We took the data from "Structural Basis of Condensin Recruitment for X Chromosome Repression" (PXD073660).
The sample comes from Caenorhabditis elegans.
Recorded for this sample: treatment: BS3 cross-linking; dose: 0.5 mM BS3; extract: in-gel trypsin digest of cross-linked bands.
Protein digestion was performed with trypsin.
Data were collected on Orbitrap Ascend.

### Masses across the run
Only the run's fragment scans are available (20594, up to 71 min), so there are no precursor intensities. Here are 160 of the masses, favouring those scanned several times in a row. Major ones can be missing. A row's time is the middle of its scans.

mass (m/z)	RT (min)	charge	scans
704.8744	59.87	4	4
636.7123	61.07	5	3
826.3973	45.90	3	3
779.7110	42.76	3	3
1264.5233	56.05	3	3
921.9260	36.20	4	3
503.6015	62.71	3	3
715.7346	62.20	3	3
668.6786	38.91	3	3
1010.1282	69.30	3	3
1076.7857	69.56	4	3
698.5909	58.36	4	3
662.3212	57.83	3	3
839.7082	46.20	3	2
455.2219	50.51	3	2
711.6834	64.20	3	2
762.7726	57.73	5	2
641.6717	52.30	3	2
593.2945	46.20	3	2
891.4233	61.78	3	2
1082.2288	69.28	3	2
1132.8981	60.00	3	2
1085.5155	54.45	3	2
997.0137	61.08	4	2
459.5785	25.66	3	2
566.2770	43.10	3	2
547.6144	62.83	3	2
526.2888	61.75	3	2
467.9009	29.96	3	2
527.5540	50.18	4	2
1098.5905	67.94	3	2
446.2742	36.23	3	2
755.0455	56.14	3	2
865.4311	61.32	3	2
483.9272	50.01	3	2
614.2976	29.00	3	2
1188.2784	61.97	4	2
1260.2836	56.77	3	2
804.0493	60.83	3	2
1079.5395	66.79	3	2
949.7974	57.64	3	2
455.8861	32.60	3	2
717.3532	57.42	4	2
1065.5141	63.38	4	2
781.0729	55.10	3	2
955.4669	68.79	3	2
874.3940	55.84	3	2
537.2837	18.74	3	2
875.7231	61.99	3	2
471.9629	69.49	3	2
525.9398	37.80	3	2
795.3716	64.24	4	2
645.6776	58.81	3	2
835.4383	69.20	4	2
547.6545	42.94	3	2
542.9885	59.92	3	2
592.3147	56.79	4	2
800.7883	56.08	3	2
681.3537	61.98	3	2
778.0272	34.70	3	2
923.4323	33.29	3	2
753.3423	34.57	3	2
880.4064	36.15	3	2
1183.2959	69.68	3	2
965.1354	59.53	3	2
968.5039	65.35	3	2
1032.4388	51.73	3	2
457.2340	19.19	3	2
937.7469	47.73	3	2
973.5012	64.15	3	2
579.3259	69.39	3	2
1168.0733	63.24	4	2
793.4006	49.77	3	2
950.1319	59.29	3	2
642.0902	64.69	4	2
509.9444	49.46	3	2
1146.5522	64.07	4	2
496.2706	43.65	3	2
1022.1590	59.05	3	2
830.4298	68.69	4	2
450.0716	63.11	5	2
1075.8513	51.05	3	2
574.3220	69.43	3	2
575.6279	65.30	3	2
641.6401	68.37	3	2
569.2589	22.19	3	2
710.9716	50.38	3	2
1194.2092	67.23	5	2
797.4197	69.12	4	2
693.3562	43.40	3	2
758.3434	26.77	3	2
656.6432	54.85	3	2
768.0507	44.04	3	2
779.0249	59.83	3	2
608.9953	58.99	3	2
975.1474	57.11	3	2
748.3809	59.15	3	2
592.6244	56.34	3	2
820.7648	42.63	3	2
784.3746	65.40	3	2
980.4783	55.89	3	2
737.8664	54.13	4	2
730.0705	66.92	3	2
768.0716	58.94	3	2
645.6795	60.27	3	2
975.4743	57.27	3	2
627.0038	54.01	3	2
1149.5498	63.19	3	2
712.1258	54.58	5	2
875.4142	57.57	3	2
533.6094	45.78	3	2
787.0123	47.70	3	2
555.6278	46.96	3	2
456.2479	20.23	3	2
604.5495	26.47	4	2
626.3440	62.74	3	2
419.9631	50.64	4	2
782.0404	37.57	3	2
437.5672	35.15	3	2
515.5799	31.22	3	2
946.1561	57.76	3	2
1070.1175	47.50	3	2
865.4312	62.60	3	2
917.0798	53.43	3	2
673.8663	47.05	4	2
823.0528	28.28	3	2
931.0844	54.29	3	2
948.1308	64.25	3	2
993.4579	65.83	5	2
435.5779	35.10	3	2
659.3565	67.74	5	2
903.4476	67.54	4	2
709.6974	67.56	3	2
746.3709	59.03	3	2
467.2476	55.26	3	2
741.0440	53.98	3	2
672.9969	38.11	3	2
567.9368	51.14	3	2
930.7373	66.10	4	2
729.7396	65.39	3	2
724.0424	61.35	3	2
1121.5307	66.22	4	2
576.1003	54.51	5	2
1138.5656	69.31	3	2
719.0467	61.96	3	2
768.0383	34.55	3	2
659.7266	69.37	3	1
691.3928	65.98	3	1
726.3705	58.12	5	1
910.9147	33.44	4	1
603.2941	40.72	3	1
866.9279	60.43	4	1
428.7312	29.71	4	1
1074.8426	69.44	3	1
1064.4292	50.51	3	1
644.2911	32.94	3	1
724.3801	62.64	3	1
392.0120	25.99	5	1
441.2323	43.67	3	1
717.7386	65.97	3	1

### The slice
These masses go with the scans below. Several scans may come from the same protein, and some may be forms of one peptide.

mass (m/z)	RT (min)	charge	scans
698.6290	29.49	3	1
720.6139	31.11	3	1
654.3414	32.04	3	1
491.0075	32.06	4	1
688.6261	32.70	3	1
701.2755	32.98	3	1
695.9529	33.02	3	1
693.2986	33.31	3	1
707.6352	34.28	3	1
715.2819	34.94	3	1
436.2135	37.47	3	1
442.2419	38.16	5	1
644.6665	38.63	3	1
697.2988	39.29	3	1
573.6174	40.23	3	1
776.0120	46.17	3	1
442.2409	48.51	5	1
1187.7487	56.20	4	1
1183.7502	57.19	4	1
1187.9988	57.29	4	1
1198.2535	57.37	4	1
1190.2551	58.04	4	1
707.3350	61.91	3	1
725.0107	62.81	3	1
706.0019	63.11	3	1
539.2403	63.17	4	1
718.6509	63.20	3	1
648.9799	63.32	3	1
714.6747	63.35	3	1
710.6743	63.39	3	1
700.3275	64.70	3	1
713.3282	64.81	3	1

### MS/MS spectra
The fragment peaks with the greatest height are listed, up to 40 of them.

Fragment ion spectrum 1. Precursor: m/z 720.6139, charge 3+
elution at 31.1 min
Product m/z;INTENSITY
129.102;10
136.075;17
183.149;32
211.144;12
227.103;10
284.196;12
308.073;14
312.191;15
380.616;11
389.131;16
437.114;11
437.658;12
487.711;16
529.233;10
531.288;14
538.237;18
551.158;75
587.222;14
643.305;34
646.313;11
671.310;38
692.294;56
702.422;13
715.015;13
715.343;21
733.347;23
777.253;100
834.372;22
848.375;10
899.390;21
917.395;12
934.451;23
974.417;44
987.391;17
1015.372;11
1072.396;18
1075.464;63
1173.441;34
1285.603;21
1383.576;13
Peak assignments: 777.253: b6+, 551.158: b4+, 1075.464: y10-H3PO4+, 692.294: y12++, 974.417: y9-H3PO4+, 1173.441: y10+, 643.305: y12-H3PO4++, 183.149: int. PI-CO, 733.347: y6+, 715.343: y6-H2O+, 1285.603: y12-H3PO4+, 538.237: y10-H3PO4++, 1072.396: y9+, 987.391: b8+, 487.711: y9-H3PO4++, 312.191: int. PIT, 308.073: b2+, 587.222: y10++, 531.288: y4+, 1383.576: y12+, 211.144: int. PI, 917.395: y8-H3PO4+, 437.114: b3+, 1015.372: y8+, 646.313: y5+, 227.103: int. PE, 848.375: y7+
Proposed peptide: C(cam)M(ox)ENPEPITGS(ph)DSDENLR
Posterior probability: 0.98

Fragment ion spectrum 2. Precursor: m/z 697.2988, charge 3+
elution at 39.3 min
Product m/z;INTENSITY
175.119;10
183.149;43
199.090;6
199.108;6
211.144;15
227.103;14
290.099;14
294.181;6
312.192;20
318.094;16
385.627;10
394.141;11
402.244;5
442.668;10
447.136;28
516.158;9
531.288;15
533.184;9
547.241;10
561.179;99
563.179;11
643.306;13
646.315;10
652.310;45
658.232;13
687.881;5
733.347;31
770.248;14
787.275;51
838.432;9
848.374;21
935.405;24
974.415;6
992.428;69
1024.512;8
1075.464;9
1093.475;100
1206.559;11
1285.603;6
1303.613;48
Relative to scan 1, the neutral mass is about 69.95 Da lighter. Recurring here: scan 1's y4+, y5+, y6+ and y7+.
Peak assignments: 1093.475: y10+, 561.179: b4+, 992.428: y9+, 787.275: b6+, 1303.613: y12+, 652.310: y12++, 183.149: int. PI-CO, 733.347: y6+, 447.136: b3+, 935.405: y8+, 848.374: y7+, 312.192: int. PIT, 318.094: b2+, 531.288: y4+, 211.144: int. PI, 290.099: a2+, 227.103: int. PE, 770.248: b6-NH3+, 658.232: b5+, 643.306: y12-H2O++, 1206.559: y11+, 175.119: y1+, 646.315: y5+, 547.241: y10++, 1075.464: y10-H2O+, 533.184: a4+, 1285.603: y12-H2O+, 294.181: int. PIT-H2O, 199.108: int. PE-CO, 974.415: y9-H2O+, 402.244: y3+
Proposed peptide: (+26)-C(cam)MENPEPITGSDSDENLR
Posterior probability: 0.90

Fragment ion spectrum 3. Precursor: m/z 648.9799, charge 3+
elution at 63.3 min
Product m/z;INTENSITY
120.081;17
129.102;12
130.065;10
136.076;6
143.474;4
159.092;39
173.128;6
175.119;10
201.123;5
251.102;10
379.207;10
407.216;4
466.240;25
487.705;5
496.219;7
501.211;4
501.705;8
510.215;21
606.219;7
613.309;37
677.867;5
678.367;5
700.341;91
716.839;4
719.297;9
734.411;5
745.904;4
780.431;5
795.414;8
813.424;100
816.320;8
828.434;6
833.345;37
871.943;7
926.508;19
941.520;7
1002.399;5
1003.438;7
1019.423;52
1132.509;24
Peak assignments: 813.424: y7+, 700.341: y6+, 1019.423: b8+, 159.092: W immonium, 833.345: b7+, 613.309: y5+, 466.240: y4+, 1132.509: b9+, 510.215: b8++, 926.508: y8+, 120.081: F immonium, 175.119: y1+, 379.207: y3+, 719.297: b6+, 501.705: b8-NH3++, 816.320: b7-NH3+, 795.414: y7-H2O+, 606.219: b5+, 173.128: int. LS-CO, 201.123: int. LS, 1002.399: b8-NH3+, 407.216: y7++, 501.211: b8-H2O++
Proposed peptide: KDSDC(cam)LNWLLSFSGFR
Posterior probability: 0.99

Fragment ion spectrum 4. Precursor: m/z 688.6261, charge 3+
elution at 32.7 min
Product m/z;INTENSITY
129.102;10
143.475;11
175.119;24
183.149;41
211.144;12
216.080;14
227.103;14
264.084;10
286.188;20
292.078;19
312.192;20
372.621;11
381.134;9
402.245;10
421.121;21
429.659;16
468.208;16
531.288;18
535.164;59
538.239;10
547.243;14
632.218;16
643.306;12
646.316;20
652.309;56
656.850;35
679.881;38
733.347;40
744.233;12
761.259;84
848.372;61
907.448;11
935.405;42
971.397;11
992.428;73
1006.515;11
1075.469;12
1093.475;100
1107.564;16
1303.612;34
Relative to scan 2, the neutral mass is about 26.02 Da lighter. Shared peaks include that scan's y6+, y7+, y8+, y9+, y10+, y10++, y12+ and y12++. Moved by the same mass: that scan's b2+ to 292.078, b3+ to 421.121, b4+ to 535.164, b5+ to 632.218, b6+ to 761.259.
Peak assignments: 1093.475: y10+, 761.259: b6+, 992.428: y9+, 848.372: y7+, 535.164: b4+, 652.309: y12++, 935.405: y8+, 183.149: int. PI-CO, 733.347: y6+, 1303.612: y12+, 175.119: y1+, 421.121: b3+, 312.192: int. PIT, 646.316: y5+, 292.078: b2+, 531.288: y4+, 632.218: b5+, 468.208: y8++, 547.243: y10++, 227.103: int. PE, 744.233: b6-NH3+, 211.144: int. PI, 643.306: y12-H2O++, 1075.469: y10-H2O+, 971.397: b8+, 538.239: y10-H2O++, 264.084: a2+, 402.245: y3+
Proposed peptide: C(cam)MENPEPITGSDSDENLR
Posterior probability: 0.99

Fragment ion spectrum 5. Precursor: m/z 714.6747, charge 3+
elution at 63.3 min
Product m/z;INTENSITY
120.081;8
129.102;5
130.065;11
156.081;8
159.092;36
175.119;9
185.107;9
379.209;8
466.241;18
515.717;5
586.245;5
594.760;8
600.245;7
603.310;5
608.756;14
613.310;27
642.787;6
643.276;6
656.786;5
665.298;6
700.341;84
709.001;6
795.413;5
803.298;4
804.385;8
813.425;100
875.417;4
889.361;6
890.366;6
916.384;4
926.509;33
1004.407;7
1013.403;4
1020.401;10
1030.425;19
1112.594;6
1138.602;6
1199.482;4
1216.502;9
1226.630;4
Compared with scan 3, the neutral mass is about 197.08 Da heavier. The peaks in common include scan 3's y1+, y3+, y4+, y5+, y6+, y7+ and y8+. Moved by the same mass, divided by the ion's charge: that scan's b5+ to 803.298 (b7+ here), b6+ to 916.384 (b8+ here), b7+ to 1030.425 (b9+ here), b8+ to 1216.502 (b10+ here), b8++ to 608.756 (b10++ here).
Peak assignments: 813.425: y7+, 700.341: y6+, 159.092: W immonium, 926.509: y8+, 613.310: y5+, 1030.425: b9+, 466.241: y4+, 608.756: b10++, 1216.502: b10+, 175.119: y1+, 120.081: F immonium, 379.209: y3+, 600.245: b10-NH3++, 1112.594: y9+, 665.298: b11++, 709.001: precursor-NH3+++, 795.413: y7-H2O+, 656.786: b11-NH3++, 515.717: b9++, 1199.482: b10-NH3+, 916.384: b8+, 1226.630: y10+, 803.298: b7+, 1013.403: b9-NH3+
Proposed peptide: (+26)-GNKDSDC(cam)LNWLLSFSGFR
Posterior probability: 0.50
Runners-up: anything else, probability 0.50

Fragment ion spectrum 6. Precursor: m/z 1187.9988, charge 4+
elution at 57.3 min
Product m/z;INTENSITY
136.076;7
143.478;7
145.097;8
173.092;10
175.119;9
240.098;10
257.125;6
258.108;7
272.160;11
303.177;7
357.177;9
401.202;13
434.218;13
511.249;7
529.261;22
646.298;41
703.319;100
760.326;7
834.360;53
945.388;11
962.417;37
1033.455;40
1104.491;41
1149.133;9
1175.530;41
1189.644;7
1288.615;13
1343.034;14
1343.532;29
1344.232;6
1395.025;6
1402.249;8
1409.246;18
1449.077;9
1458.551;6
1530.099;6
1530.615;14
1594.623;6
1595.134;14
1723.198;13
Peak assignments: 703.319: y6+, 834.360: y7+, 646.298: y5+, 1175.530: y11+, 1104.491: y10+, 1033.455: y9+, 962.417: y8+, 1343.532: b22++ isotope, 529.261: b5+, 1343.034: b22++, 1288.615: y12+, 401.202: b4+, 434.218: y3+, 272.160: b3+, 945.388: y8-NH3+, 240.098: int. EQ-H2O, 173.092: b2+, 357.177: int. VEQ, 175.119: y1+, 145.097: a2+, 136.076: Y immonium, 303.177: y2+, 258.108: int. EQ, 511.249: b5-H2O+
Proposed peptide: TAVEQPFDDDFANDYYDEDRYDP(ox)NYEQQ(deam)LAAAQMGPDMQR
Posterior probability: 0.70
Runners-up: TAVEQP(ox)FDDDFANDYYDEDRYDPNYEQQ(deam)LAAAQMGPDMQR, probability 0.20

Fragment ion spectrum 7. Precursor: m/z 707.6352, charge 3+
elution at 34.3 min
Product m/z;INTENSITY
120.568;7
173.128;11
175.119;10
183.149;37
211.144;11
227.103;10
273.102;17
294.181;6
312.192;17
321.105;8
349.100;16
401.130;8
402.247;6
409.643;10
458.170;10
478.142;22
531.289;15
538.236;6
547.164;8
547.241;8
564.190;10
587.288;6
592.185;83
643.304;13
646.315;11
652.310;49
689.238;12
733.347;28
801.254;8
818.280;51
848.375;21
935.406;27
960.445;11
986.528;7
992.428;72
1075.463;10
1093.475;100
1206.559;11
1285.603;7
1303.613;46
Against scan 4, the neutral mass is about 57.03 Da heavier. Shared peaks include scan 4's y6+, y7+, y8+, y9+, y10+, y10++, y12+ and y12++. Shifted by that mass: that scan's b2+ to 349.100, b3+ to 478.142, b4+ to 592.185, b5+ to 689.238, b6+ to 818.280.
Peak assignments: 1093.475: y10+, 592.185: b4+, 992.428: y9+, 818.280: b6+, 652.310: y12++, 1303.613: y12+, 183.149: int. PI-CO, 733.347: y6+, 935.406: y8+, 478.142: b3+, 848.375: y7+, 312.192: int. PIT, 349.100: b2+, 531.289: y4+, 643.304: y12-H2O++, 689.238: b5+, 211.144: int. PI, 1206.559: y11+, 646.315: y5+, 564.190: a4+, 175.119: y1+, 227.103: int. PE, 1075.463: y10-H2O+, 547.241: y10++, 321.105: a2+, 801.254: b6-NH3+, 1285.603: y12-H2O+, 294.181: int. PIT-H2O, 538.236: y10-H2O++, 402.247: y3+
Proposed peptide: (cam)-C(cam)MENPEPITGSDSDENLR
Posterior probability: 0.70
Runners-up: anything else, probability 0.30

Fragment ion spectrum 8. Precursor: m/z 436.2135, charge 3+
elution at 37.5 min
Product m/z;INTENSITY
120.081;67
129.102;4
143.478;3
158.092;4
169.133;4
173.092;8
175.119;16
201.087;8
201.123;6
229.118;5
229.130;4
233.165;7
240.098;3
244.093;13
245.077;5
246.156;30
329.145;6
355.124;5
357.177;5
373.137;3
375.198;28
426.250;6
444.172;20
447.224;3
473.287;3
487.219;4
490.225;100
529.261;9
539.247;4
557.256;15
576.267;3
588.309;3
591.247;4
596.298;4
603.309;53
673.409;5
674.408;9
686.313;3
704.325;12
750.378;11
Peak assignments: 490.225: y4+, 120.081: F immonium, 603.309: y5+, 246.156: y2+, 375.198: y3+, 444.172: b4+, 175.119: y1+, 557.256: b5+, 244.093: int. QD, 704.325: b6+, 750.378: y6+, 529.261: a5+, 173.092: a2+, 201.087: b2+, 329.145: b3+, 201.123: int. DL-CO, 355.124: int. EQD-H2O, 229.118: int. DL, 357.177: int. QDL, 245.077: int. DE, 158.092: y1-NH3+, 539.247: b5-H2O+, 229.130: y2-NH3+, 686.313: b6-H2O+, 373.137: int. EQD
Proposed peptide: AEQDLFIDEAR
Posterior probability: 0.99

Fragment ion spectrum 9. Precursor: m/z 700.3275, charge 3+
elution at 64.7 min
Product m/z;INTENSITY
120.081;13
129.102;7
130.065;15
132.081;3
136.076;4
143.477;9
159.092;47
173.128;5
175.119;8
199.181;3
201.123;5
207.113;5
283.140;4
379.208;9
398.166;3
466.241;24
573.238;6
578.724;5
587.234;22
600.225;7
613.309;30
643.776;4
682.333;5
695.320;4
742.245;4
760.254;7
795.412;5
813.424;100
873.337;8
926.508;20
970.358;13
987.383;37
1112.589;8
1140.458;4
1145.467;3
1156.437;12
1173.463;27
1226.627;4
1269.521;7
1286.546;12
Relative to scan 3, this peptide measures about 154.04 Da heavier. Shared peaks include scan 3's y1+, y3+, y4+, y5+, y7+ and y8+. Moved by the same mass, divided by the ion's charge: scan 3's b5+ to 760.254 (b7+ here), b6+ to 873.337 (b8+ here), b7+ to 987.383 (b9+ here), b8+ to 1173.463 (b10+ here), b8++ to 587.234 (b10++ here).
Peak assignments: 813.424: y7+, 159.092: W immonium, 987.383: b9+, 613.309: y5+, 1173.463: b10+, 466.241: y4+, 587.234: b10++, 926.508: y8+, 120.081: F immonium, 970.358: b9-NH3+, 1286.546: b11+, 1156.437: b10-NH3+, 379.208: y3+, 873.337: b8+, 175.119: y1+, 1112.589: y9+, 760.254: b7+, 600.225: b6+, 1269.521: b11-NH3+, 201.123: int. LS, 795.412: y7-H2O+, 682.333: y6-H2O+, 578.724: b10-NH3++, 173.128: int. LS-CO, 1226.627: y10+, 643.776: b11++, 742.245: b7-H2O+, 283.140: b3+, 398.166: b4+, 1145.467: a10+
Proposed peptide: GN(-nh3)KDSDC(cam)LNWLLSFSGFR
Posterior probability: 0.70
Runners-up: anything else, probability 0.30

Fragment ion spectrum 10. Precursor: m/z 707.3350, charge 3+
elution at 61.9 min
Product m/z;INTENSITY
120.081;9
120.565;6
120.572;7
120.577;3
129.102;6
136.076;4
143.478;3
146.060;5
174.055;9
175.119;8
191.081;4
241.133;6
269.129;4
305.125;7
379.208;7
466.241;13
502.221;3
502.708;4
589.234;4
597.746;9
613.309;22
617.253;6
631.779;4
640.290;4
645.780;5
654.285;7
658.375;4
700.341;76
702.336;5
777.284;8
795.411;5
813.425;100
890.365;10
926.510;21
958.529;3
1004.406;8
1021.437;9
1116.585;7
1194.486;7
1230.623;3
Against scan 3, this peptide measures about 175.07 Da heavier. The peaks in common include that scan's y1+, y3+, y4+, y5+, y6+, y7+ and y8+. Shifted by that mass, divided by the ion's charge: that scan's b8+ to 1194.486 (b10+ here), b8++ to 597.746 (b10++ here).
Peak assignments: 813.425: y7+, 700.341: y6+, 613.309: y5+, 926.510: y8+, 466.241: y4+, 890.365: b8+, 597.746: b10++, 120.081: F immonium, 1004.406: b9+, 777.284: b7+, 175.119: y1+, 1116.585: y9+, 1194.486: b10+, 654.285: b11++, 379.208: y3+, 305.125: int. NW(kyn), 617.253: b6+, 645.780: b11-NH3++, 795.411: y7-H2O+, 502.708: b9++, 589.234: b10-NH3++, 502.221: b5+, 1230.623: y10+
Proposed peptide: GNKDSDC(cam)LNW(kyn)LLSFSGFR
Posterior probability: 0.90

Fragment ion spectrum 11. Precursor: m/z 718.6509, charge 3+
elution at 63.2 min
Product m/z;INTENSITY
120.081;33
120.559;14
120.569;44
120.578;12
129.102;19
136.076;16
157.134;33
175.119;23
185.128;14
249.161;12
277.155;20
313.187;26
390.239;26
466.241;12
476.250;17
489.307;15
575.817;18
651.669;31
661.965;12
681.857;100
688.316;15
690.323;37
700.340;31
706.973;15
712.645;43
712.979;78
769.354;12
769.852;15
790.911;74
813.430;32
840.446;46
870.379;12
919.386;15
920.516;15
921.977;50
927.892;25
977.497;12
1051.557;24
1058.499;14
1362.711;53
Peak assignments: 712.979: precursor-NH3+++, 712.645: precursor-H2O+++, 120.081: F immonium, 813.430: y7+, 700.340: y6+, 927.892: y15++, 175.119: y1+, 919.386: y15-NH3++, 466.241: y4+, 870.379: y14++
Proposed peptide: GNKDSDC(cam)LNWLLSFSGFR plus a calcium ion in place of two protons (+37.947 Da), site not determined
Posterior probability: 0.40
Runners-up: anything else, probability 0.60

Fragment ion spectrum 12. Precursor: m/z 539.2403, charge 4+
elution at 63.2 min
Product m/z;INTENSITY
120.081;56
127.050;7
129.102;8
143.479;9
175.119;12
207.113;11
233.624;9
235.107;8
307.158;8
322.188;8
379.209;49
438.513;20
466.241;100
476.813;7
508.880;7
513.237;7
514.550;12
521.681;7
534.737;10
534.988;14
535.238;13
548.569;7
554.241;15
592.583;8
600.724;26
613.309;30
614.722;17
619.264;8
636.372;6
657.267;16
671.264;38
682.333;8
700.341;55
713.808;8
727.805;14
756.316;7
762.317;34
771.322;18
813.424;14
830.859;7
Compared with scan 10, this peptide measures about 33.95 Da heavier. The peaks in common include that scan's y1+, y3+, y4+, y5+, y6+ and y7+. Shifted by that mass, divided by the ion's charge: that scan's b10++ to 614.722, b11++ to 671.264.
Peak assignments: 466.241: y4+, 120.081: F immonium, 700.341: y6+, 379.209: y3+, 671.264: b11++, 762.317: b13-H2O++, 613.309: y5+, 771.322: b13++, 614.722: b10++, 727.805: b12++, 813.424: y7+, 534.988: precursor-NH3++++, 535.238: precursor-NH3++++ isotope, 175.119: y1+, 207.113: int. SF-CO, 534.737: precursor-H2O++++, 233.624: y4++, 682.333: y6-H2O+, 322.188: y2+, 235.107: int. SF, 307.158: y5++, 521.681: b9++
Proposed peptide: GNKDSDC(cam)LNWLLSFSGFR and a calcium ion in place of two protons (+37.947 Da), position not fixed by the fragments
Posterior probability: 0.90

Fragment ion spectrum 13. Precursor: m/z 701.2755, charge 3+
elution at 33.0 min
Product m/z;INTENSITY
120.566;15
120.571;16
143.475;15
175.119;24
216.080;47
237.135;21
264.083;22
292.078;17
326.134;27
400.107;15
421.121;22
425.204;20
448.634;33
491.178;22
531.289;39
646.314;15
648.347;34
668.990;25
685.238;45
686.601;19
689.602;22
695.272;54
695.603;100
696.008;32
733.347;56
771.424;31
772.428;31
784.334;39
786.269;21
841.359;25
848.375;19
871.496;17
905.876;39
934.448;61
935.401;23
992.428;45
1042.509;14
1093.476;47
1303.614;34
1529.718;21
Compared with scan 4, this peptide measures about 37.95 Da heavier. Shared peaks include that scan's y4+, y5+, y6+, y7+, y8+, y9+, y10+ and y12+.
Peak assignments: 695.603: precursor-NH3+++, 733.347: y6+, 695.272: precursor-H2O+++, 1093.476: y10+, 992.428: y9+, 905.876: y16++, 531.289: y4+, 784.334: y14++, 1303.614: y12+, 841.359: y15++, 175.119: y1+, 935.401: y8+, 264.083: a2+, 421.121: b3+, 848.375: y7+, 292.078: b2+, 646.314: y5+
Proposed peptide: C(cam)MENPEPITGSDSDENLR plus a calcium ion in place of two protons (+37.947 Da), site not determined
Posterior probability: 0.90

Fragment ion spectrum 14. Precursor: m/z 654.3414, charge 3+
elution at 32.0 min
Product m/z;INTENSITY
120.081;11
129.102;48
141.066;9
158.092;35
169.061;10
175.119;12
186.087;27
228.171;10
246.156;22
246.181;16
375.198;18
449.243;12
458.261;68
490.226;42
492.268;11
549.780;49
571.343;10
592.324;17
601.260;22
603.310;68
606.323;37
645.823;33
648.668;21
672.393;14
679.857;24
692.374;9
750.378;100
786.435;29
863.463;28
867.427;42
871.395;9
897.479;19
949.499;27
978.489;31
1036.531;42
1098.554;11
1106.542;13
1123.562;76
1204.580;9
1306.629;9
Against scan 8, this peptide measures about 654.38 Da heavier. The peaks in common include that scan's y1+, y2+, y3+, y4+, y5+ and y6+. Shifted by that mass: that scan's b4+ to 1098.554 (b9+ here).
Peak assignments: 750.378: y6+, 603.310: y5+, 549.780: b9++, 867.427: y14++, 490.226: y4+, 606.323: b10++, 158.092: y1-NH3+, 978.489: y8+, 863.463: y7+, 679.857: b11++, 246.156: y2+, 648.668: precursor-NH3+++, 375.198: y3+, 1106.542: y9+, 175.119: y1+, 492.268: b8++, 1098.554: b9+, 120.081: F immonium, 228.171: b2+, 1306.629: y11+
Proposed peptide: VKNQK(cam)AEQDLFIDEAR
Posterior probability: 0.70
Runners-up: anything else, probability 0.30

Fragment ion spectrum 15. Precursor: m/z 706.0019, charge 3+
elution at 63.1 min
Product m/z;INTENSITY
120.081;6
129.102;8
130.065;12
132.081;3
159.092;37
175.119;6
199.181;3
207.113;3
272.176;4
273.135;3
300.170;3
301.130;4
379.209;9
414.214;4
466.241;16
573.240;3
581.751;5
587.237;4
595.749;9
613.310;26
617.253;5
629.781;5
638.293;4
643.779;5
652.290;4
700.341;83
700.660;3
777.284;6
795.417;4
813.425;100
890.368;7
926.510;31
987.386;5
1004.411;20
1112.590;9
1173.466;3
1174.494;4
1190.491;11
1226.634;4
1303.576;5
Compared with scan 10, this peptide measures about 4.00 Da lighter. Recurring here: that scan's b9+, y1+, y3+, y4+, y5+, y6+, y7+ and y8+. Moved by the same mass, divided by the ion's charge: scan 10's b10+ to 1190.491, b10++ to 595.749, b11++ to 652.290, y9+ to 1112.590, y10+ to 1226.634.
Peak assignments: 813.425: y7+, 700.341: y6+, 159.092: W immonium, 926.510: y8+, 613.310: y5+, 1004.411: b9+, 466.241: y4+, 1190.491: b10+, 1112.590: y9+, 595.749: b10++, 379.209: y3+, 890.368: b8+, 120.081: F immonium, 175.119: y1+, 777.284: b7+, 617.253: b6+, 1303.576: b11+, 643.779: b11-NH3++, 987.386: b9-NH3+, 587.237: b10-NH3++, 1226.634: y10+, 414.214: int. LNW, 795.417: y7-H2O+, 652.290: b11++, 301.130: int. NW, 1173.466: b10-NH3+, 273.135: int. NW-CO, 300.170: b3+
Proposed peptide: GNKDSDC(cam)LNWLLSFSGFR
Posterior probability: 0.99

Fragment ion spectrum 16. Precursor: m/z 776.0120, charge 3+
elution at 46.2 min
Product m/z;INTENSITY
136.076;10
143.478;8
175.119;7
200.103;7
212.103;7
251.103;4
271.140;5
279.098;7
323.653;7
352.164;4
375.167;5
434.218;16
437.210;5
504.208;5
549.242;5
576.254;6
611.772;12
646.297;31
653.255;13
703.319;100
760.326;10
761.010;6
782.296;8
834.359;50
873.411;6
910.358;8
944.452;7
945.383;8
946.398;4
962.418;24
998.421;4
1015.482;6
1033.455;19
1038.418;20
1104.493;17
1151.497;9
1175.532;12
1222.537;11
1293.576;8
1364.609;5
Peak assignments: 703.319: y6+, 834.359: y7+, 646.297: y5+, 962.418: y8+, 1038.418: b8+, 1033.455: y9+, 1104.493: y10+, 434.218: y3+, 653.255: b5+, 1175.532: y11+, 1222.537: b10+, 136.076: Y immonium, 760.326: int. PNYEQQ, 1151.497: b9+, 945.383: y8-NH3+, 910.358: b7+, 782.296: b6+, 1293.576: b11+, 212.103: int. PN, 175.119: y1+, 323.653: y5++, 200.103: int. AQ, 279.098: b2+, 271.140: int. AAQ, 504.208: int. PNYE, 549.242: y4+, 1364.609: b12+, 375.167: int. PNY, 352.164: y6++, 251.103: a2+
Proposed peptide: YDPNYEQQLAAAQMGPDMQR
Posterior probability: 0.99

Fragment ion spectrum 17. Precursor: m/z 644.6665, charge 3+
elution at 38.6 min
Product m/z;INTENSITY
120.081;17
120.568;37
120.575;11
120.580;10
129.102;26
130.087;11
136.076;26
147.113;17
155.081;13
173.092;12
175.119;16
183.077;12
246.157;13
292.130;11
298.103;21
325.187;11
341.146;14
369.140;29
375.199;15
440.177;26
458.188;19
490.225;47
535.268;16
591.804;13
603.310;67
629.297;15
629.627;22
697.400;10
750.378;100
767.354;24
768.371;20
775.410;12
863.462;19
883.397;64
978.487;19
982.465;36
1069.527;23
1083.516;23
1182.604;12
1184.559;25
Relative to scan 8, the neutral mass is about 625.36 Da heavier. The peaks in common include scan 8's y1+, y2+, y3+, y4+, y5+ and y6+. Shifted by that mass: that scan's b4+ to 1069.527 (b9+ here), b5+ to 1182.604 (b10+ here).
Peak assignments: 750.378: y6+, 603.310: y5+, 490.225: y4+, 1069.527: b9+, 978.487: y8+, 863.462: y7+, 120.081: F immonium, 535.268: b9++, 175.119: y1+, 375.199: y3+, 591.804: b10++, 246.157: y2+, 1182.604: b10+, 325.187: b3-NH3+, 697.400: b6+
Proposed peptide: VKNQK(fo)AEQDLFIDEAR
Posterior probability: 0.75
Runners-up: VK(fo)NQKAEQDLFIDEAR, probability 0.10; anything else, probability 0.15

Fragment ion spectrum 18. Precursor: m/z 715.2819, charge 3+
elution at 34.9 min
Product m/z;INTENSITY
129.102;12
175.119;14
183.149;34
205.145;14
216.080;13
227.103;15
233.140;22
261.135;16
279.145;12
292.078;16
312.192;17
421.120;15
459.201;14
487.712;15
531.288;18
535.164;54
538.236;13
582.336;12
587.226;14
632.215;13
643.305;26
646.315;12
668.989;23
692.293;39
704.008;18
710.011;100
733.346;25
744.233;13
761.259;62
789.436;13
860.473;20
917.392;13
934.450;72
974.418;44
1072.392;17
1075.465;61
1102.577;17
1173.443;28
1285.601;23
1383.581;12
Against scan 1, this peptide measures about 16.00 Da lighter. Recurring here: that scan's y4+, y5+, y6+, y9+, y10+, y10++, y12+ and y12++. Moved by the same mass: that scan's b2+ to 292.078, b3+ to 421.120, b4+ to 535.164, b6+ to 761.259.
Peak assignments: 761.259: b6+, 1075.465: y10-H3PO4+, 535.164: b4+, 974.418: y9-H3PO4+, 692.293: y12++, 1173.443: y10+, 643.305: y12-H3PO4++, 733.346: y6+, 1285.601: y12-H3PO4+, 531.288: y4+, 1072.392: y9+, 312.192: int. PIT, 292.078: b2+, 227.103: int. PE, 487.712: y9-H3PO4++, 421.120: b3+, 587.226: y10++, 175.119: y1+, 459.201: y8-H3PO4++, 744.233: b6-NH3+, 538.236: y10-H3PO4++, 632.215: b5+, 917.392: y8-H3PO4+, 1383.581: y12+, 646.315: y5+
Proposed peptide: C(cam)MENPEPITGS(ph)DSDENLR
Posterior probability: 0.90

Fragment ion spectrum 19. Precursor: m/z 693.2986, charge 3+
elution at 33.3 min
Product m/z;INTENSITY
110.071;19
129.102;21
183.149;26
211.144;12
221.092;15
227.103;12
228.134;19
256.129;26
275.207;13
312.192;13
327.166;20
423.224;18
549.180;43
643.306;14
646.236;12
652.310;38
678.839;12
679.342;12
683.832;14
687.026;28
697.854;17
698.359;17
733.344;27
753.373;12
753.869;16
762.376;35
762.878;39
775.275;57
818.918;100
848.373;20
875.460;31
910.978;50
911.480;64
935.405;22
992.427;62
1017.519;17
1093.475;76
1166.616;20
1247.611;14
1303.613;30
Peak assignments: 1093.475: y10+, 992.427: y9+, 775.275: b6+, 549.180: b4+, 652.310: y12++, 1303.613: y12+, 733.344: y6+, 935.405: y8+, 848.373: y7+, 643.306: y12-H2O++, 312.192: int. PIT, 646.236: b5+
Proposed peptide: C(pam)MENPEPITGSDSDENLR
Posterior probability: 0.40
Runners-up: anything else, probability 0.60

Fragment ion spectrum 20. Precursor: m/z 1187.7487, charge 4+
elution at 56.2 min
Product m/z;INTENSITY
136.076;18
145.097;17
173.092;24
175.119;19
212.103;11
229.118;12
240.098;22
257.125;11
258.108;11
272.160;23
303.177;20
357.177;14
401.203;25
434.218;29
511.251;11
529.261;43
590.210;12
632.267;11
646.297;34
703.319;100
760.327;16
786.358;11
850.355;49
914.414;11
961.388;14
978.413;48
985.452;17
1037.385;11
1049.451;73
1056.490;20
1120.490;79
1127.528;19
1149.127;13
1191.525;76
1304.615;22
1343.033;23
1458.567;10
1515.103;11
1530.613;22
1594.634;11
Against scan 16, the neutral mass is about 2421.95 Da heavier. The peaks in common include scan 16's y1+, y3+, y5+ and y6+.
Peak assignments: 703.319: y6+, 1120.490: y10+, 1191.525: y11+, 1049.451: y9+, 850.355: y7+, 978.413: y8+, 529.261: b5+, 646.297: y5+, 434.218: y3+, 401.203: b4+, 173.092: b2+, 272.160: b3+, 1343.033: b22++, 240.098: int. EQ-H2O, 1304.615: y12+, 1056.490: y10-CH4SO+, 303.177: y2+, 175.119: y1+, 1127.528: y11-CH4SO+, 136.076: Y immonium, 985.452: y9-CH4SO+, 145.097: a2+, 760.327: int. PNYEQQ, 961.388: y8-NH3+, 357.177: int. VEQ, 590.210: int. PFDDD, 229.118: int. VE, 258.108: int. EQ, 914.414: y8-CH4SO+, 257.125: int. QQ, 511.251: b5-H2O+, 786.358: y7-CH4SO+, 212.103: int. PN, 632.267: int. PNYEQ, 1594.634: b26++
Proposed peptide: TAVEQPFDDDFANDYYDEDRYDPNYEQQLAAAQM(ox)GPDMQR
Posterior probability: 0.90

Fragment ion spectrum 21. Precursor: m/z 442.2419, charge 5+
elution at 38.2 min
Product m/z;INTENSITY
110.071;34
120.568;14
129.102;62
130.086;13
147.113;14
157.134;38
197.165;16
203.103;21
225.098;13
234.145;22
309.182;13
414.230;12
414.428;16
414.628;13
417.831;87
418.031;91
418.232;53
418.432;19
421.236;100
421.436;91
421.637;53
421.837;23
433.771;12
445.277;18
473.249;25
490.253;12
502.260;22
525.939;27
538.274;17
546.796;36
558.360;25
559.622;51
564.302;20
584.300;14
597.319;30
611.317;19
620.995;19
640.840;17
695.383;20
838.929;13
Peak assignments: 129.102: y1-H2O+, 110.071: H immonium, 234.145: y2+, 695.383: y6+, 147.113: y1+, 130.086: y1-NH3+
Proposed peptide: KLALTASH(cam)INQMFPNIHSK
Posterior probability: 0.25
Runners-up: KLALTASHINQM(cam)FPNIHSK, probability 0.10; anything else, probability 0.65

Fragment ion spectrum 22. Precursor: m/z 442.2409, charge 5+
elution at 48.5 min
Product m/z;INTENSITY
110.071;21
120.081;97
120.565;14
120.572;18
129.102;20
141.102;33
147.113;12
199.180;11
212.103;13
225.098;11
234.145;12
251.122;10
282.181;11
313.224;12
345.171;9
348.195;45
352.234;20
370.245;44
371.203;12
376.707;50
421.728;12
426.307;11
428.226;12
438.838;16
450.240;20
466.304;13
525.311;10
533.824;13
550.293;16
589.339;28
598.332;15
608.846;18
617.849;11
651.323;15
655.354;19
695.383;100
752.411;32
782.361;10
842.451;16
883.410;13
Peak assignments: 695.383: y6+, 120.081: F immonium, 348.195: y6++, 370.245: b3+, 141.102: b2-H2O++, 110.071: H immonium, 129.102: y1-H2O+, 352.234: b3-H2O+, 608.846: b11-H2O++, 438.838: precursor-NH3^5, 842.451: y7+, 598.332: y5+, 212.103: int. PN, 466.304: b4-NH3+, 421.728: y7++, 234.145: y2+, 371.203: y3+, 147.113: y1+, 225.098: int. SH, 282.181: b2-NH3+, 617.849: b11++
Proposed peptide: (cam)-KLALTASHINQMFPNIHSK
Posterior probability: 0.25
Runners-up: KLALTASHINQM(cam)FPNIHSK, probability 0.20; KLALTASH(cam)INQMFPNIHSK, probability 0.15; anything else, probability 0.40

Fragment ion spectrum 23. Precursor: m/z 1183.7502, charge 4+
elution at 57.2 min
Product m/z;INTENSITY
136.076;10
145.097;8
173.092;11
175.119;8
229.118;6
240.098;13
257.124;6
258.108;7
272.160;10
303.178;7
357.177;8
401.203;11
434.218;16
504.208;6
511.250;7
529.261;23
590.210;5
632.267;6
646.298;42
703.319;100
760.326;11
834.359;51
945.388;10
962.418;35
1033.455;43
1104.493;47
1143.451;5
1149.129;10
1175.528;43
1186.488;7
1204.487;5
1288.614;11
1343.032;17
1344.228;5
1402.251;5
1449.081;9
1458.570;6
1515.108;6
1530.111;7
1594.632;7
Against scan 20, the neutral mass is about 15.99 Da lighter. Shared peaks include that scan's b5+, b22++, b26++, y1+, y2+, y3+, y5+ and y6+. Moved by the same mass: that scan's y7+ to 834.359, y8+ to 962.418, y9+ to 1033.455, y10+ to 1104.493, y11+ to 1175.528.
Peak assignments: 703.319: y6+, 834.359: y7+, 1104.493: y10+, 1175.528: y11+, 1033.455: y9+, 646.298: y5+, 962.418: y8+, 529.261: b5+, 1343.032: b22++, 434.218: y3+, 240.098: int. EQ-H2O, 173.092: b2+, 1288.614: y12+, 401.203: b4+, 760.326: int. PNYEQQ, 272.160: b3+, 945.388: y8-NH3+, 136.076: Y immonium, 175.119: y1+, 357.177: int. VEQ, 145.097: a2+, 1530.111: b25++, 511.250: b5-H2O+, 1594.632: b26++, 303.178: y2+, 258.108: int. EQ, 257.124: int. QQ, 504.208: int. PNYE, 632.267: int. PNYEQ, 229.118: int. VE, 590.210: int. PFDDD
Proposed peptide: TAVEQPFDDDFANDYYDEDRYDPNYEQQLAAAQMGPDMQR
Posterior probability: 0.90

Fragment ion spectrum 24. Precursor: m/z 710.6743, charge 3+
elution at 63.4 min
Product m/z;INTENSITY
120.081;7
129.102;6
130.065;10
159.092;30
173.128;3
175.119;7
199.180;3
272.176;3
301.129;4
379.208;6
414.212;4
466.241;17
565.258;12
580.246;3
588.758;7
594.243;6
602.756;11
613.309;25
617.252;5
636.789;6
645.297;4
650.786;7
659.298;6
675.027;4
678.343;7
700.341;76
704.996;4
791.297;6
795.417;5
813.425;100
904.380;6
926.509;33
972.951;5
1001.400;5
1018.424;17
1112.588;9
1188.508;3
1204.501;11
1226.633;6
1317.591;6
Relative to scan 15, this peptide measures about 14.02 Da heavier. The peaks in common include scan 15's y3+, y4+, y5+, y6+, y7+, y8+, y9+ and y10+. Shifted by that mass, divided by the ion's charge: scan 15's b7+ to 791.297, b8+ to 904.380, b9+ to 1018.424, b10+ to 1204.501, b10++ to 602.756.
Peak assignments: 813.425: y7+, 700.341: y6+, 926.509: y8+, 159.092: W immonium, 613.309: y5+, 1018.424: b9+, 466.241: y4+, 602.756: b10++, 1204.501: b10+, 1112.588: y9+, 120.081: F immonium, 175.119: y1+, 650.786: b11-NH3++, 659.298: b11++, 904.380: b8+, 791.297: b7+, 379.208: y3+, 1226.633: y10+, 1317.591: b11+, 594.243: b10-NH3++, 1001.400: b9-NH3+, 795.417: y7-H2O+, 617.252: b6+, 704.996: precursor-NH3+++, 301.129: int. NW, 414.212: int. LNW
Proposed peptide: GNKDSDC(pam)LNWLLSFSGFR
Posterior probability: 0.90

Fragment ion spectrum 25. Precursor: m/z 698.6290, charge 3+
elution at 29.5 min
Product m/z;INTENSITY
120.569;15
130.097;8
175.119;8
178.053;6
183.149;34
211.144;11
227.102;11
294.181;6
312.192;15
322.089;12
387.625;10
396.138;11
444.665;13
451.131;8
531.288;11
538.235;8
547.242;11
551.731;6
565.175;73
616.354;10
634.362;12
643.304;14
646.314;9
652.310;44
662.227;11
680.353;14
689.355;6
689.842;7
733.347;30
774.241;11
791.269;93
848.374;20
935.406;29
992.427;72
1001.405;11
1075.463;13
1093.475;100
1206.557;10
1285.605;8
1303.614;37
Against scan 4, the neutral mass is about 30.01 Da heavier. Shared peaks include that scan's y6+, y7+, y8+, y9+, y10+, y10++, y12+ and y12++. Shifted by that mass: that scan's b2+ to 322.089, b3+ to 451.131, b4+ to 565.175, b5+ to 662.227, b6+ to 791.269.
Peak assignments: 1093.475: y10+, 791.269: b6+, 565.175: b4+, 992.427: y9+, 652.310: y12++, 1303.614: y12+, 183.149: int. PI-CO, 733.347: y6+, 935.406: y8+, 848.374: y7+, 312.192: int. PIT, 643.304: y12-H2O++, 1075.463: y10-H2O+, 322.089: b2+, 531.288: y4+, 1001.405: b8+, 227.102: int. PE, 662.227: b5+, 211.144: int. PI, 547.242: y10++, 774.241: b6-NH3+, 1206.557: y11+, 646.314: y5+, 538.235: y10-H2O++, 175.119: y1+, 451.131: b3+, 1285.605: y12-H2O+, 294.181: int. PIT-H2O
Proposed peptide: C(pam)M(ox)ENPEPITGSDSDENLR
Posterior probability: 0.90

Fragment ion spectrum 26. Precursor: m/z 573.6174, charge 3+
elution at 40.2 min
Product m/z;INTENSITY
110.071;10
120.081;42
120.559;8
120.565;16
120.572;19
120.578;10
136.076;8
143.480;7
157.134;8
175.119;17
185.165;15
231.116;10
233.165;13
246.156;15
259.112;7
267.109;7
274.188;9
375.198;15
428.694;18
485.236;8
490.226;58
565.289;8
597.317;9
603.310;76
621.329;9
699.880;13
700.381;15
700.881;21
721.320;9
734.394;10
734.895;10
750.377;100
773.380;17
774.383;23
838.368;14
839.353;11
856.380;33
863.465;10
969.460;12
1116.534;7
Relative to scan 8, the neutral mass is about 412.21 Da heavier. The peaks in common include scan 8's y1+, y2+, y3+, y4+, y5+ and y6+. Shifted by that mass: scan 8's b4+ to 856.380 (b7+ here), b5+ to 969.460 (b8+ here), b6+ to 1116.534 (b9+ here).
Peak assignments: 750.377: y6+, 603.310: y5+, 490.226: y4+, 120.081: F immonium, 856.380: b7+, 428.694: b7++, 773.380: y13-NH3++, 175.119: y1+, 375.198: y3+, 246.156: y2+, 838.368: b7-H2O+, 969.460: b8+, 839.353: b7-NH3+, 863.465: y7+, 485.236: b8++, 267.109: b2-H2O+, 1116.534: b9+
Proposed peptide: (ac)-NQKAEQDLFIDEAR
Posterior probability: 0.85
Runners-up: anything else, probability 0.15

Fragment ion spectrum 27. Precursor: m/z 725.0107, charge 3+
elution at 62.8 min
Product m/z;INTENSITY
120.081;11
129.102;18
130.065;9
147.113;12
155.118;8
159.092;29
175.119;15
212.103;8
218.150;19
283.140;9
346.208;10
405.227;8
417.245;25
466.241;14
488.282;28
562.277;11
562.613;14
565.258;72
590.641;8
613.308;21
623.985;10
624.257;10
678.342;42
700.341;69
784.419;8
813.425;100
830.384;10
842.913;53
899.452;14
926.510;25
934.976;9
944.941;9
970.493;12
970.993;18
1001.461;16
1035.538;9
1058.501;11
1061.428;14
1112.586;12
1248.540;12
Peak assignments: 813.425: y7+, 700.341: y6+, 159.092: W immonium, 926.510: y8+, 613.308: y5+, 175.119: y1+, 1061.428: b9+, 466.241: y4+, 1112.586: y9+, 1058.501: y17++, 120.081: F immonium, 624.257: b10++, 283.140: b3-NH3+
Proposed peptide: GNKD(cam)SDC(cam)LNWLLSFSGFR
Posterior probability: 0.25
Runners-up: GNKDSD(cam)C(cam)LNWLLSFSGFR, probability 0.25; GNK(cam)DSDC(cam)LNWLLSFSGFR, probability 0.15; anything else, probability 0.35

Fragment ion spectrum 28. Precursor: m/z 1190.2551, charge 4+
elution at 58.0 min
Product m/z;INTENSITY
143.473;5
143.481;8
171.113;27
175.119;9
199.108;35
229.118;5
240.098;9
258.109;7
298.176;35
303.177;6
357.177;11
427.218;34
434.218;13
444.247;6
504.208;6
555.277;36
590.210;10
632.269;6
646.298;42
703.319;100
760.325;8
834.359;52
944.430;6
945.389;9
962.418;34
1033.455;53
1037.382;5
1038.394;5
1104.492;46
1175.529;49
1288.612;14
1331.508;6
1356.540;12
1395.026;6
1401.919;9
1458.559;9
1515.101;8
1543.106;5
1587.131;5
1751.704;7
Peak assignments: 703.319: y6+, 1033.455: y9+, 834.359: y7+, 1175.529: y11+, 1104.492: y10+, 646.298: y5+, 555.277: b5+, 199.108: b2+, 298.176: b3+, 427.218: b4+, 962.418: y8+, 171.113: a2+, 1288.612: y12+, 434.218: y3+, 357.177: int. VEQ, 590.210: int. PFDDD, 240.098: int. EQ-H2O, 1401.919: y35+++, 175.119: y1+, 945.389: y8-NH3+, 760.325: int. PNYEQQ, 258.109: int. EQ, 303.177: y2+, 632.269: int. PNYEQ, 504.208: int. PNYE, 229.118: int. VE, 1543.106: b25++
Proposed peptide: (+26)-TAVEQPFDDDFANDYYDEDRYDPNYEQQLAAAQMGPDMQR
Posterior probability: 0.35
Runners-up: anything else, probability 0.65

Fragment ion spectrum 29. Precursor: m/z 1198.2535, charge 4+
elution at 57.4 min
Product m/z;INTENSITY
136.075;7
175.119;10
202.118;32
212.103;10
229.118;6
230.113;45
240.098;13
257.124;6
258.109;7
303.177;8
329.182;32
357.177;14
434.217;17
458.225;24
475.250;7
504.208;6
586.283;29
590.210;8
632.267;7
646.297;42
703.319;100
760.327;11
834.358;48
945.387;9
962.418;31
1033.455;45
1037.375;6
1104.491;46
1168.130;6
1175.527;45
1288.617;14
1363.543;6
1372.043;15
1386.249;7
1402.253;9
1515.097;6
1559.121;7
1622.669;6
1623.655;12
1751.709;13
Peak assignments: 703.319: y6+, 834.358: y7+, 1104.491: y10+, 1033.455: y9+, 230.113: int. EQ-CO, 1175.527: y11+, 646.297: y5+, 962.418: y8+, 434.217: y3+, 1372.043: b22++, 357.177: int. VEQ, 1288.617: y12+, 240.098: int. EQ-H2O, 1623.655: b14+, 760.327: int. PNYEQQ, 175.119: y1+, 212.103: int. PN, 945.387: y8-NH3+, 303.177: y2+, 1559.121: b25++, 258.109: int. EQ, 136.075: Y immonium, 632.267: int. PNYEQ, 504.208: int. QP(ox)FD, 229.118: int. VE, 257.124: int. QQ
Proposed peptide: (ac)-TAVEQP(ox)FDDDFANDYYDEDRYDPNYEQQLAAAQMGPDMQR
Posterior probability: 0.25
Runners-up: (ac)-TAVEQPFDDDFANDYYDEDRYDP(ox)NYEQQLAAAQMGPDMQR, probability 0.10; anything else, probability 0.65

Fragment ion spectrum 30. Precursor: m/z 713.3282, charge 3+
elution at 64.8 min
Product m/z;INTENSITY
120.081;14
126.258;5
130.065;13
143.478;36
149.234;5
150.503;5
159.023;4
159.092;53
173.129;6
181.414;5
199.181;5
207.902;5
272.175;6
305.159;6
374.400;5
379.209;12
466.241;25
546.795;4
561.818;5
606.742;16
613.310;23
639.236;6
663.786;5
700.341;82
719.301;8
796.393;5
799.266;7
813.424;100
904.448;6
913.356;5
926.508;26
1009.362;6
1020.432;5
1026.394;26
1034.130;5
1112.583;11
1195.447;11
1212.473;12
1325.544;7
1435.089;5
Relative to scan 15, the neutral mass is about 21.98 Da heavier. The peaks in common include that scan's y3+, y4+, y5+, y6+, y7+, y8+ and y9+. Shifted by that mass, divided by the ion's charge: scan 15's b6+ to 639.236, b7+ to 799.266, b9+ to 1026.394, b10+ to 1212.473, b10++ to 606.742.
Peak assignments: 813.424: y7+, 700.341: y6+, 159.092: W immonium, 926.508: y8+, 1026.394: b9+, 466.241: y4+, 613.310: y5+, 606.742: b10++, 120.081: F immonium, 1212.473: b10+, 379.209: y3+, 1195.447: b10-NH3+, 1112.583: y9+, 799.266: b7+, 1325.544: b11+, 1009.362: b9-NH3+, 305.159: y2-NH3+, 272.175: a3+, 639.236: b6+, 796.393: y7-NH3+
Proposed peptide: GNKDSDC(cam)LNWLLSFSGFR with a sodium ion in place of a proton (+21.982 Da); the site is not settled
Posterior probability: 0.90

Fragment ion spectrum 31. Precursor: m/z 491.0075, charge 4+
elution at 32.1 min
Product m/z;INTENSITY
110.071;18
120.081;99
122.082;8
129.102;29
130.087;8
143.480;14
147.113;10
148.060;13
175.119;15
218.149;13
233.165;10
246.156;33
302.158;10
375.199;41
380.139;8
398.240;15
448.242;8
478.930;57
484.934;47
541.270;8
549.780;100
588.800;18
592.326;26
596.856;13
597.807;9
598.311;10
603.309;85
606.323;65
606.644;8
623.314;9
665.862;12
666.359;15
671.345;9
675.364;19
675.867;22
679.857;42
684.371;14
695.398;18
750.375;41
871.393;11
Peak assignments: 549.780: b9++, 120.081: F immonium, 603.309: y5+, 606.323: b10++, 679.857: b11++, 375.199: y3+, 750.375: y6+, 246.156: y2+, 175.119: y1+, 598.311: b10-NH3++ isotope, 302.158: y5++, 597.807: b10-NH3++, 671.345: b11-NH3++, 541.270: b9-NH3++
Proposed peptide: VKNQK(cam)AEQDLFIDEAR
Posterior probability: 0.10
Runners-up: VK(cam)NQKAEQDLFIDEAR, probability 0.10; (cam)-VKNQKAEQDLFIDEAR, probability 0.10; anything else, probability 0.70

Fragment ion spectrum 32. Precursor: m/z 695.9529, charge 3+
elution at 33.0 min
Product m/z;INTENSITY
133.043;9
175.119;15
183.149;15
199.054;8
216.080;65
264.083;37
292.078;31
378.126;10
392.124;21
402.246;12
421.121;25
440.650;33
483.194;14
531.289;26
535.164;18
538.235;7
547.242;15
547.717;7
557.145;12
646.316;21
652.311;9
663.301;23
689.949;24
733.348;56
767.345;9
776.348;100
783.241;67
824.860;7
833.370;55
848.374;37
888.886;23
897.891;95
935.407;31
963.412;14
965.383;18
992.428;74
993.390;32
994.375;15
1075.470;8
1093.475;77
Relative to scan 4, the neutral mass is about 21.98 Da heavier. Recurring here: scan 4's y5+, y6+, y7+, y8+, y9+, y10+, y10++ and y12++. Moved by the same mass: that scan's b6+ to 783.241.
Peak assignments: 776.348: y14++, 897.891: y16++, 1093.475: y10+, 992.428: y9+, 783.241: b6+, 733.348: y6+, 833.370: y15++, 264.083: a2+, 848.374: y7+, 292.078: b2+, 935.407: y8+, 531.289: y4+, 421.121: b3+, 689.949: precursor-H2O+++, 888.886: y16-H2O++, 646.316: y5+, 535.164: b4+, 175.119: y1+, 547.242: y10++, 963.412: y17++, 402.246: y3+, 133.043: a1+, 767.345: y14-H2O++, 652.311: y12++, 1075.470: y10-H2O+, 538.235: y10-H2O++, 824.860: y15-NH3++
Proposed peptide: C(cam)MENPEPITGSDSDENLR, carrying a sodium ion in place of a proton (+21.982 Da) at an undetermined site
Posterior probability: 0.90

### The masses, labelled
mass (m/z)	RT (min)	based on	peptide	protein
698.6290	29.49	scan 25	C(pam)M(ox)ENPEPITGSDSDENLR	dpy-26
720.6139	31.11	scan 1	C(cam)M(ox)ENPEPITGS(ph)DSDENLR	dpy-26
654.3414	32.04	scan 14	VKNQK(cam)AEQDLFIDEAR (uncertain)	dpy-26, if the peptide is right
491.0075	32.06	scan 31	VKNQK(cam)AEQDLFIDEAR (only a guess)	dpy-26, if the peptide is right
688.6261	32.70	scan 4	C(cam)MENPEPITGSDSDENLR	dpy-26
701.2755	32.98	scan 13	C(cam)MENPEPITGSDSDENLR + a calcium ion in place of two protons (+37.947 Da) (site open)	dpy-26
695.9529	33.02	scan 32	C(cam)MENPEPITGSDSDENLR with a sodium ion in place of a proton (+21.982 Da) (unlocalised)	dpy-26
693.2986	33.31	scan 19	C(pam)MENPEPITGSDSDENLR (only a guess)	dpy-26, if the peptide is right
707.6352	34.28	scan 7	(cam)-C(cam)MENPEPITGSDSDENLR (uncertain)	dpy-26, if the peptide is right
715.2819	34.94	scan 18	C(cam)MENPEPITGS(ph)DSDENLR	dpy-26
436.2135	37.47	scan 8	AEQDLFIDEAR	dpy-26
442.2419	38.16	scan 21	KLALTASH(cam)INQMFPNIHSK (only a guess)	dpy-26, if the peptide is right
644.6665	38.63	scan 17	VKNQK(fo)AEQDLFIDEAR (site uncertain)	dpy-26
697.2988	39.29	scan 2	(+26)-C(cam)MENPEPITGSDSDENLR	dpy-26
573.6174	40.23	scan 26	(ac)-NQKAEQDLFIDEAR	dpy-26
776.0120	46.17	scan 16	YDPNYEQQLAAAQMGPDMQR	dpy-26
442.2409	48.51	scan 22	(cam)-KLALTASHINQMFPNIHSK (only a guess)	dpy-26, if the peptide is right
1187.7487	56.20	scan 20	TAVEQPFDDDFANDYYDEDRYDPNYEQQLAAAQM(ox)GPDMQR	dpy-26
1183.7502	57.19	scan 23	TAVEQPFDDDFANDYYDEDRYDPNYEQQLAAAQMGPDMQR	dpy-26
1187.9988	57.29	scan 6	TAVEQPFDDDFANDYYDEDRYDP(ox)NYEQQ(deam)LAAAQMGPDMQR (site uncertain)	dpy-26
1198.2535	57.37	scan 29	(ac)-TAVEQP(ox)FDDDFANDYYDEDRYDPNYEQQLAAAQMGPDMQR (only a guess)	dpy-26, if the peptide is right
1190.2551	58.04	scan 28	(+26)-TAVEQPFDDDFANDYYDEDRYDPNYEQQLAAAQMGPDMQR (only a guess)	dpy-26, if the peptide is right
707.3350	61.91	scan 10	GNKDSDC(cam)LNW(kyn)LLSFSGFR	dpy-26
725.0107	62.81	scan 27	GNKD(cam)SDC(cam)LNWLLSFSGFR (only a guess)	dpy-26, if the peptide is right
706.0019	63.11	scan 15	GNKDSDC(cam)LNWLLSFSGFR	dpy-26
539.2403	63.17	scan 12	GNKDSDC(cam)LNWLLSFSGFR with a calcium ion in place of two protons (+37.947 Da); the site is not settled	dpy-26
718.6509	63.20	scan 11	GNKDSDC(cam)LNWLLSFSGFR and a calcium ion in place of two protons (+37.947 Da), position not fixed by the fragments (only a guess)	dpy-26, if the peptide is right
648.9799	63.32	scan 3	KDSDC(cam)LNWLLSFSGFR	dpy-26
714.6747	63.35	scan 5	(+26)-GNKDSDC(cam)LNWLLSFSGFR (uncertain)	dpy-26, if the peptide is right
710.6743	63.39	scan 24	GNKDSDC(pam)LNWLLSFSGFR	dpy-26
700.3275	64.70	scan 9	GN(-nh3)KDSDC(cam)LNWLLSFSGFR (uncertain)	dpy-26, if the peptide is right
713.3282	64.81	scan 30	GNKDSDC(cam)LNWLLSFSGFR, carrying a sodium ion in place of a proton (+21.982 Da) at an undetermined site	dpy-26

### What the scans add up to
- Scans 1, 2, 3, 4, 6, 8, 10, 12, 13, 15, 16, 17, 18, 20, 23, 24, 25, 26, 30 and 32: 8 peptides of Condensin complex subunit dpy-26 (dpy-26, G5EGE9). These scans cover residues 866-957 of its 1263 residues. Scans 5, 7, 9, 11, 14, 19, 21, 22, 27, 28, 29 and 31 may belong here too.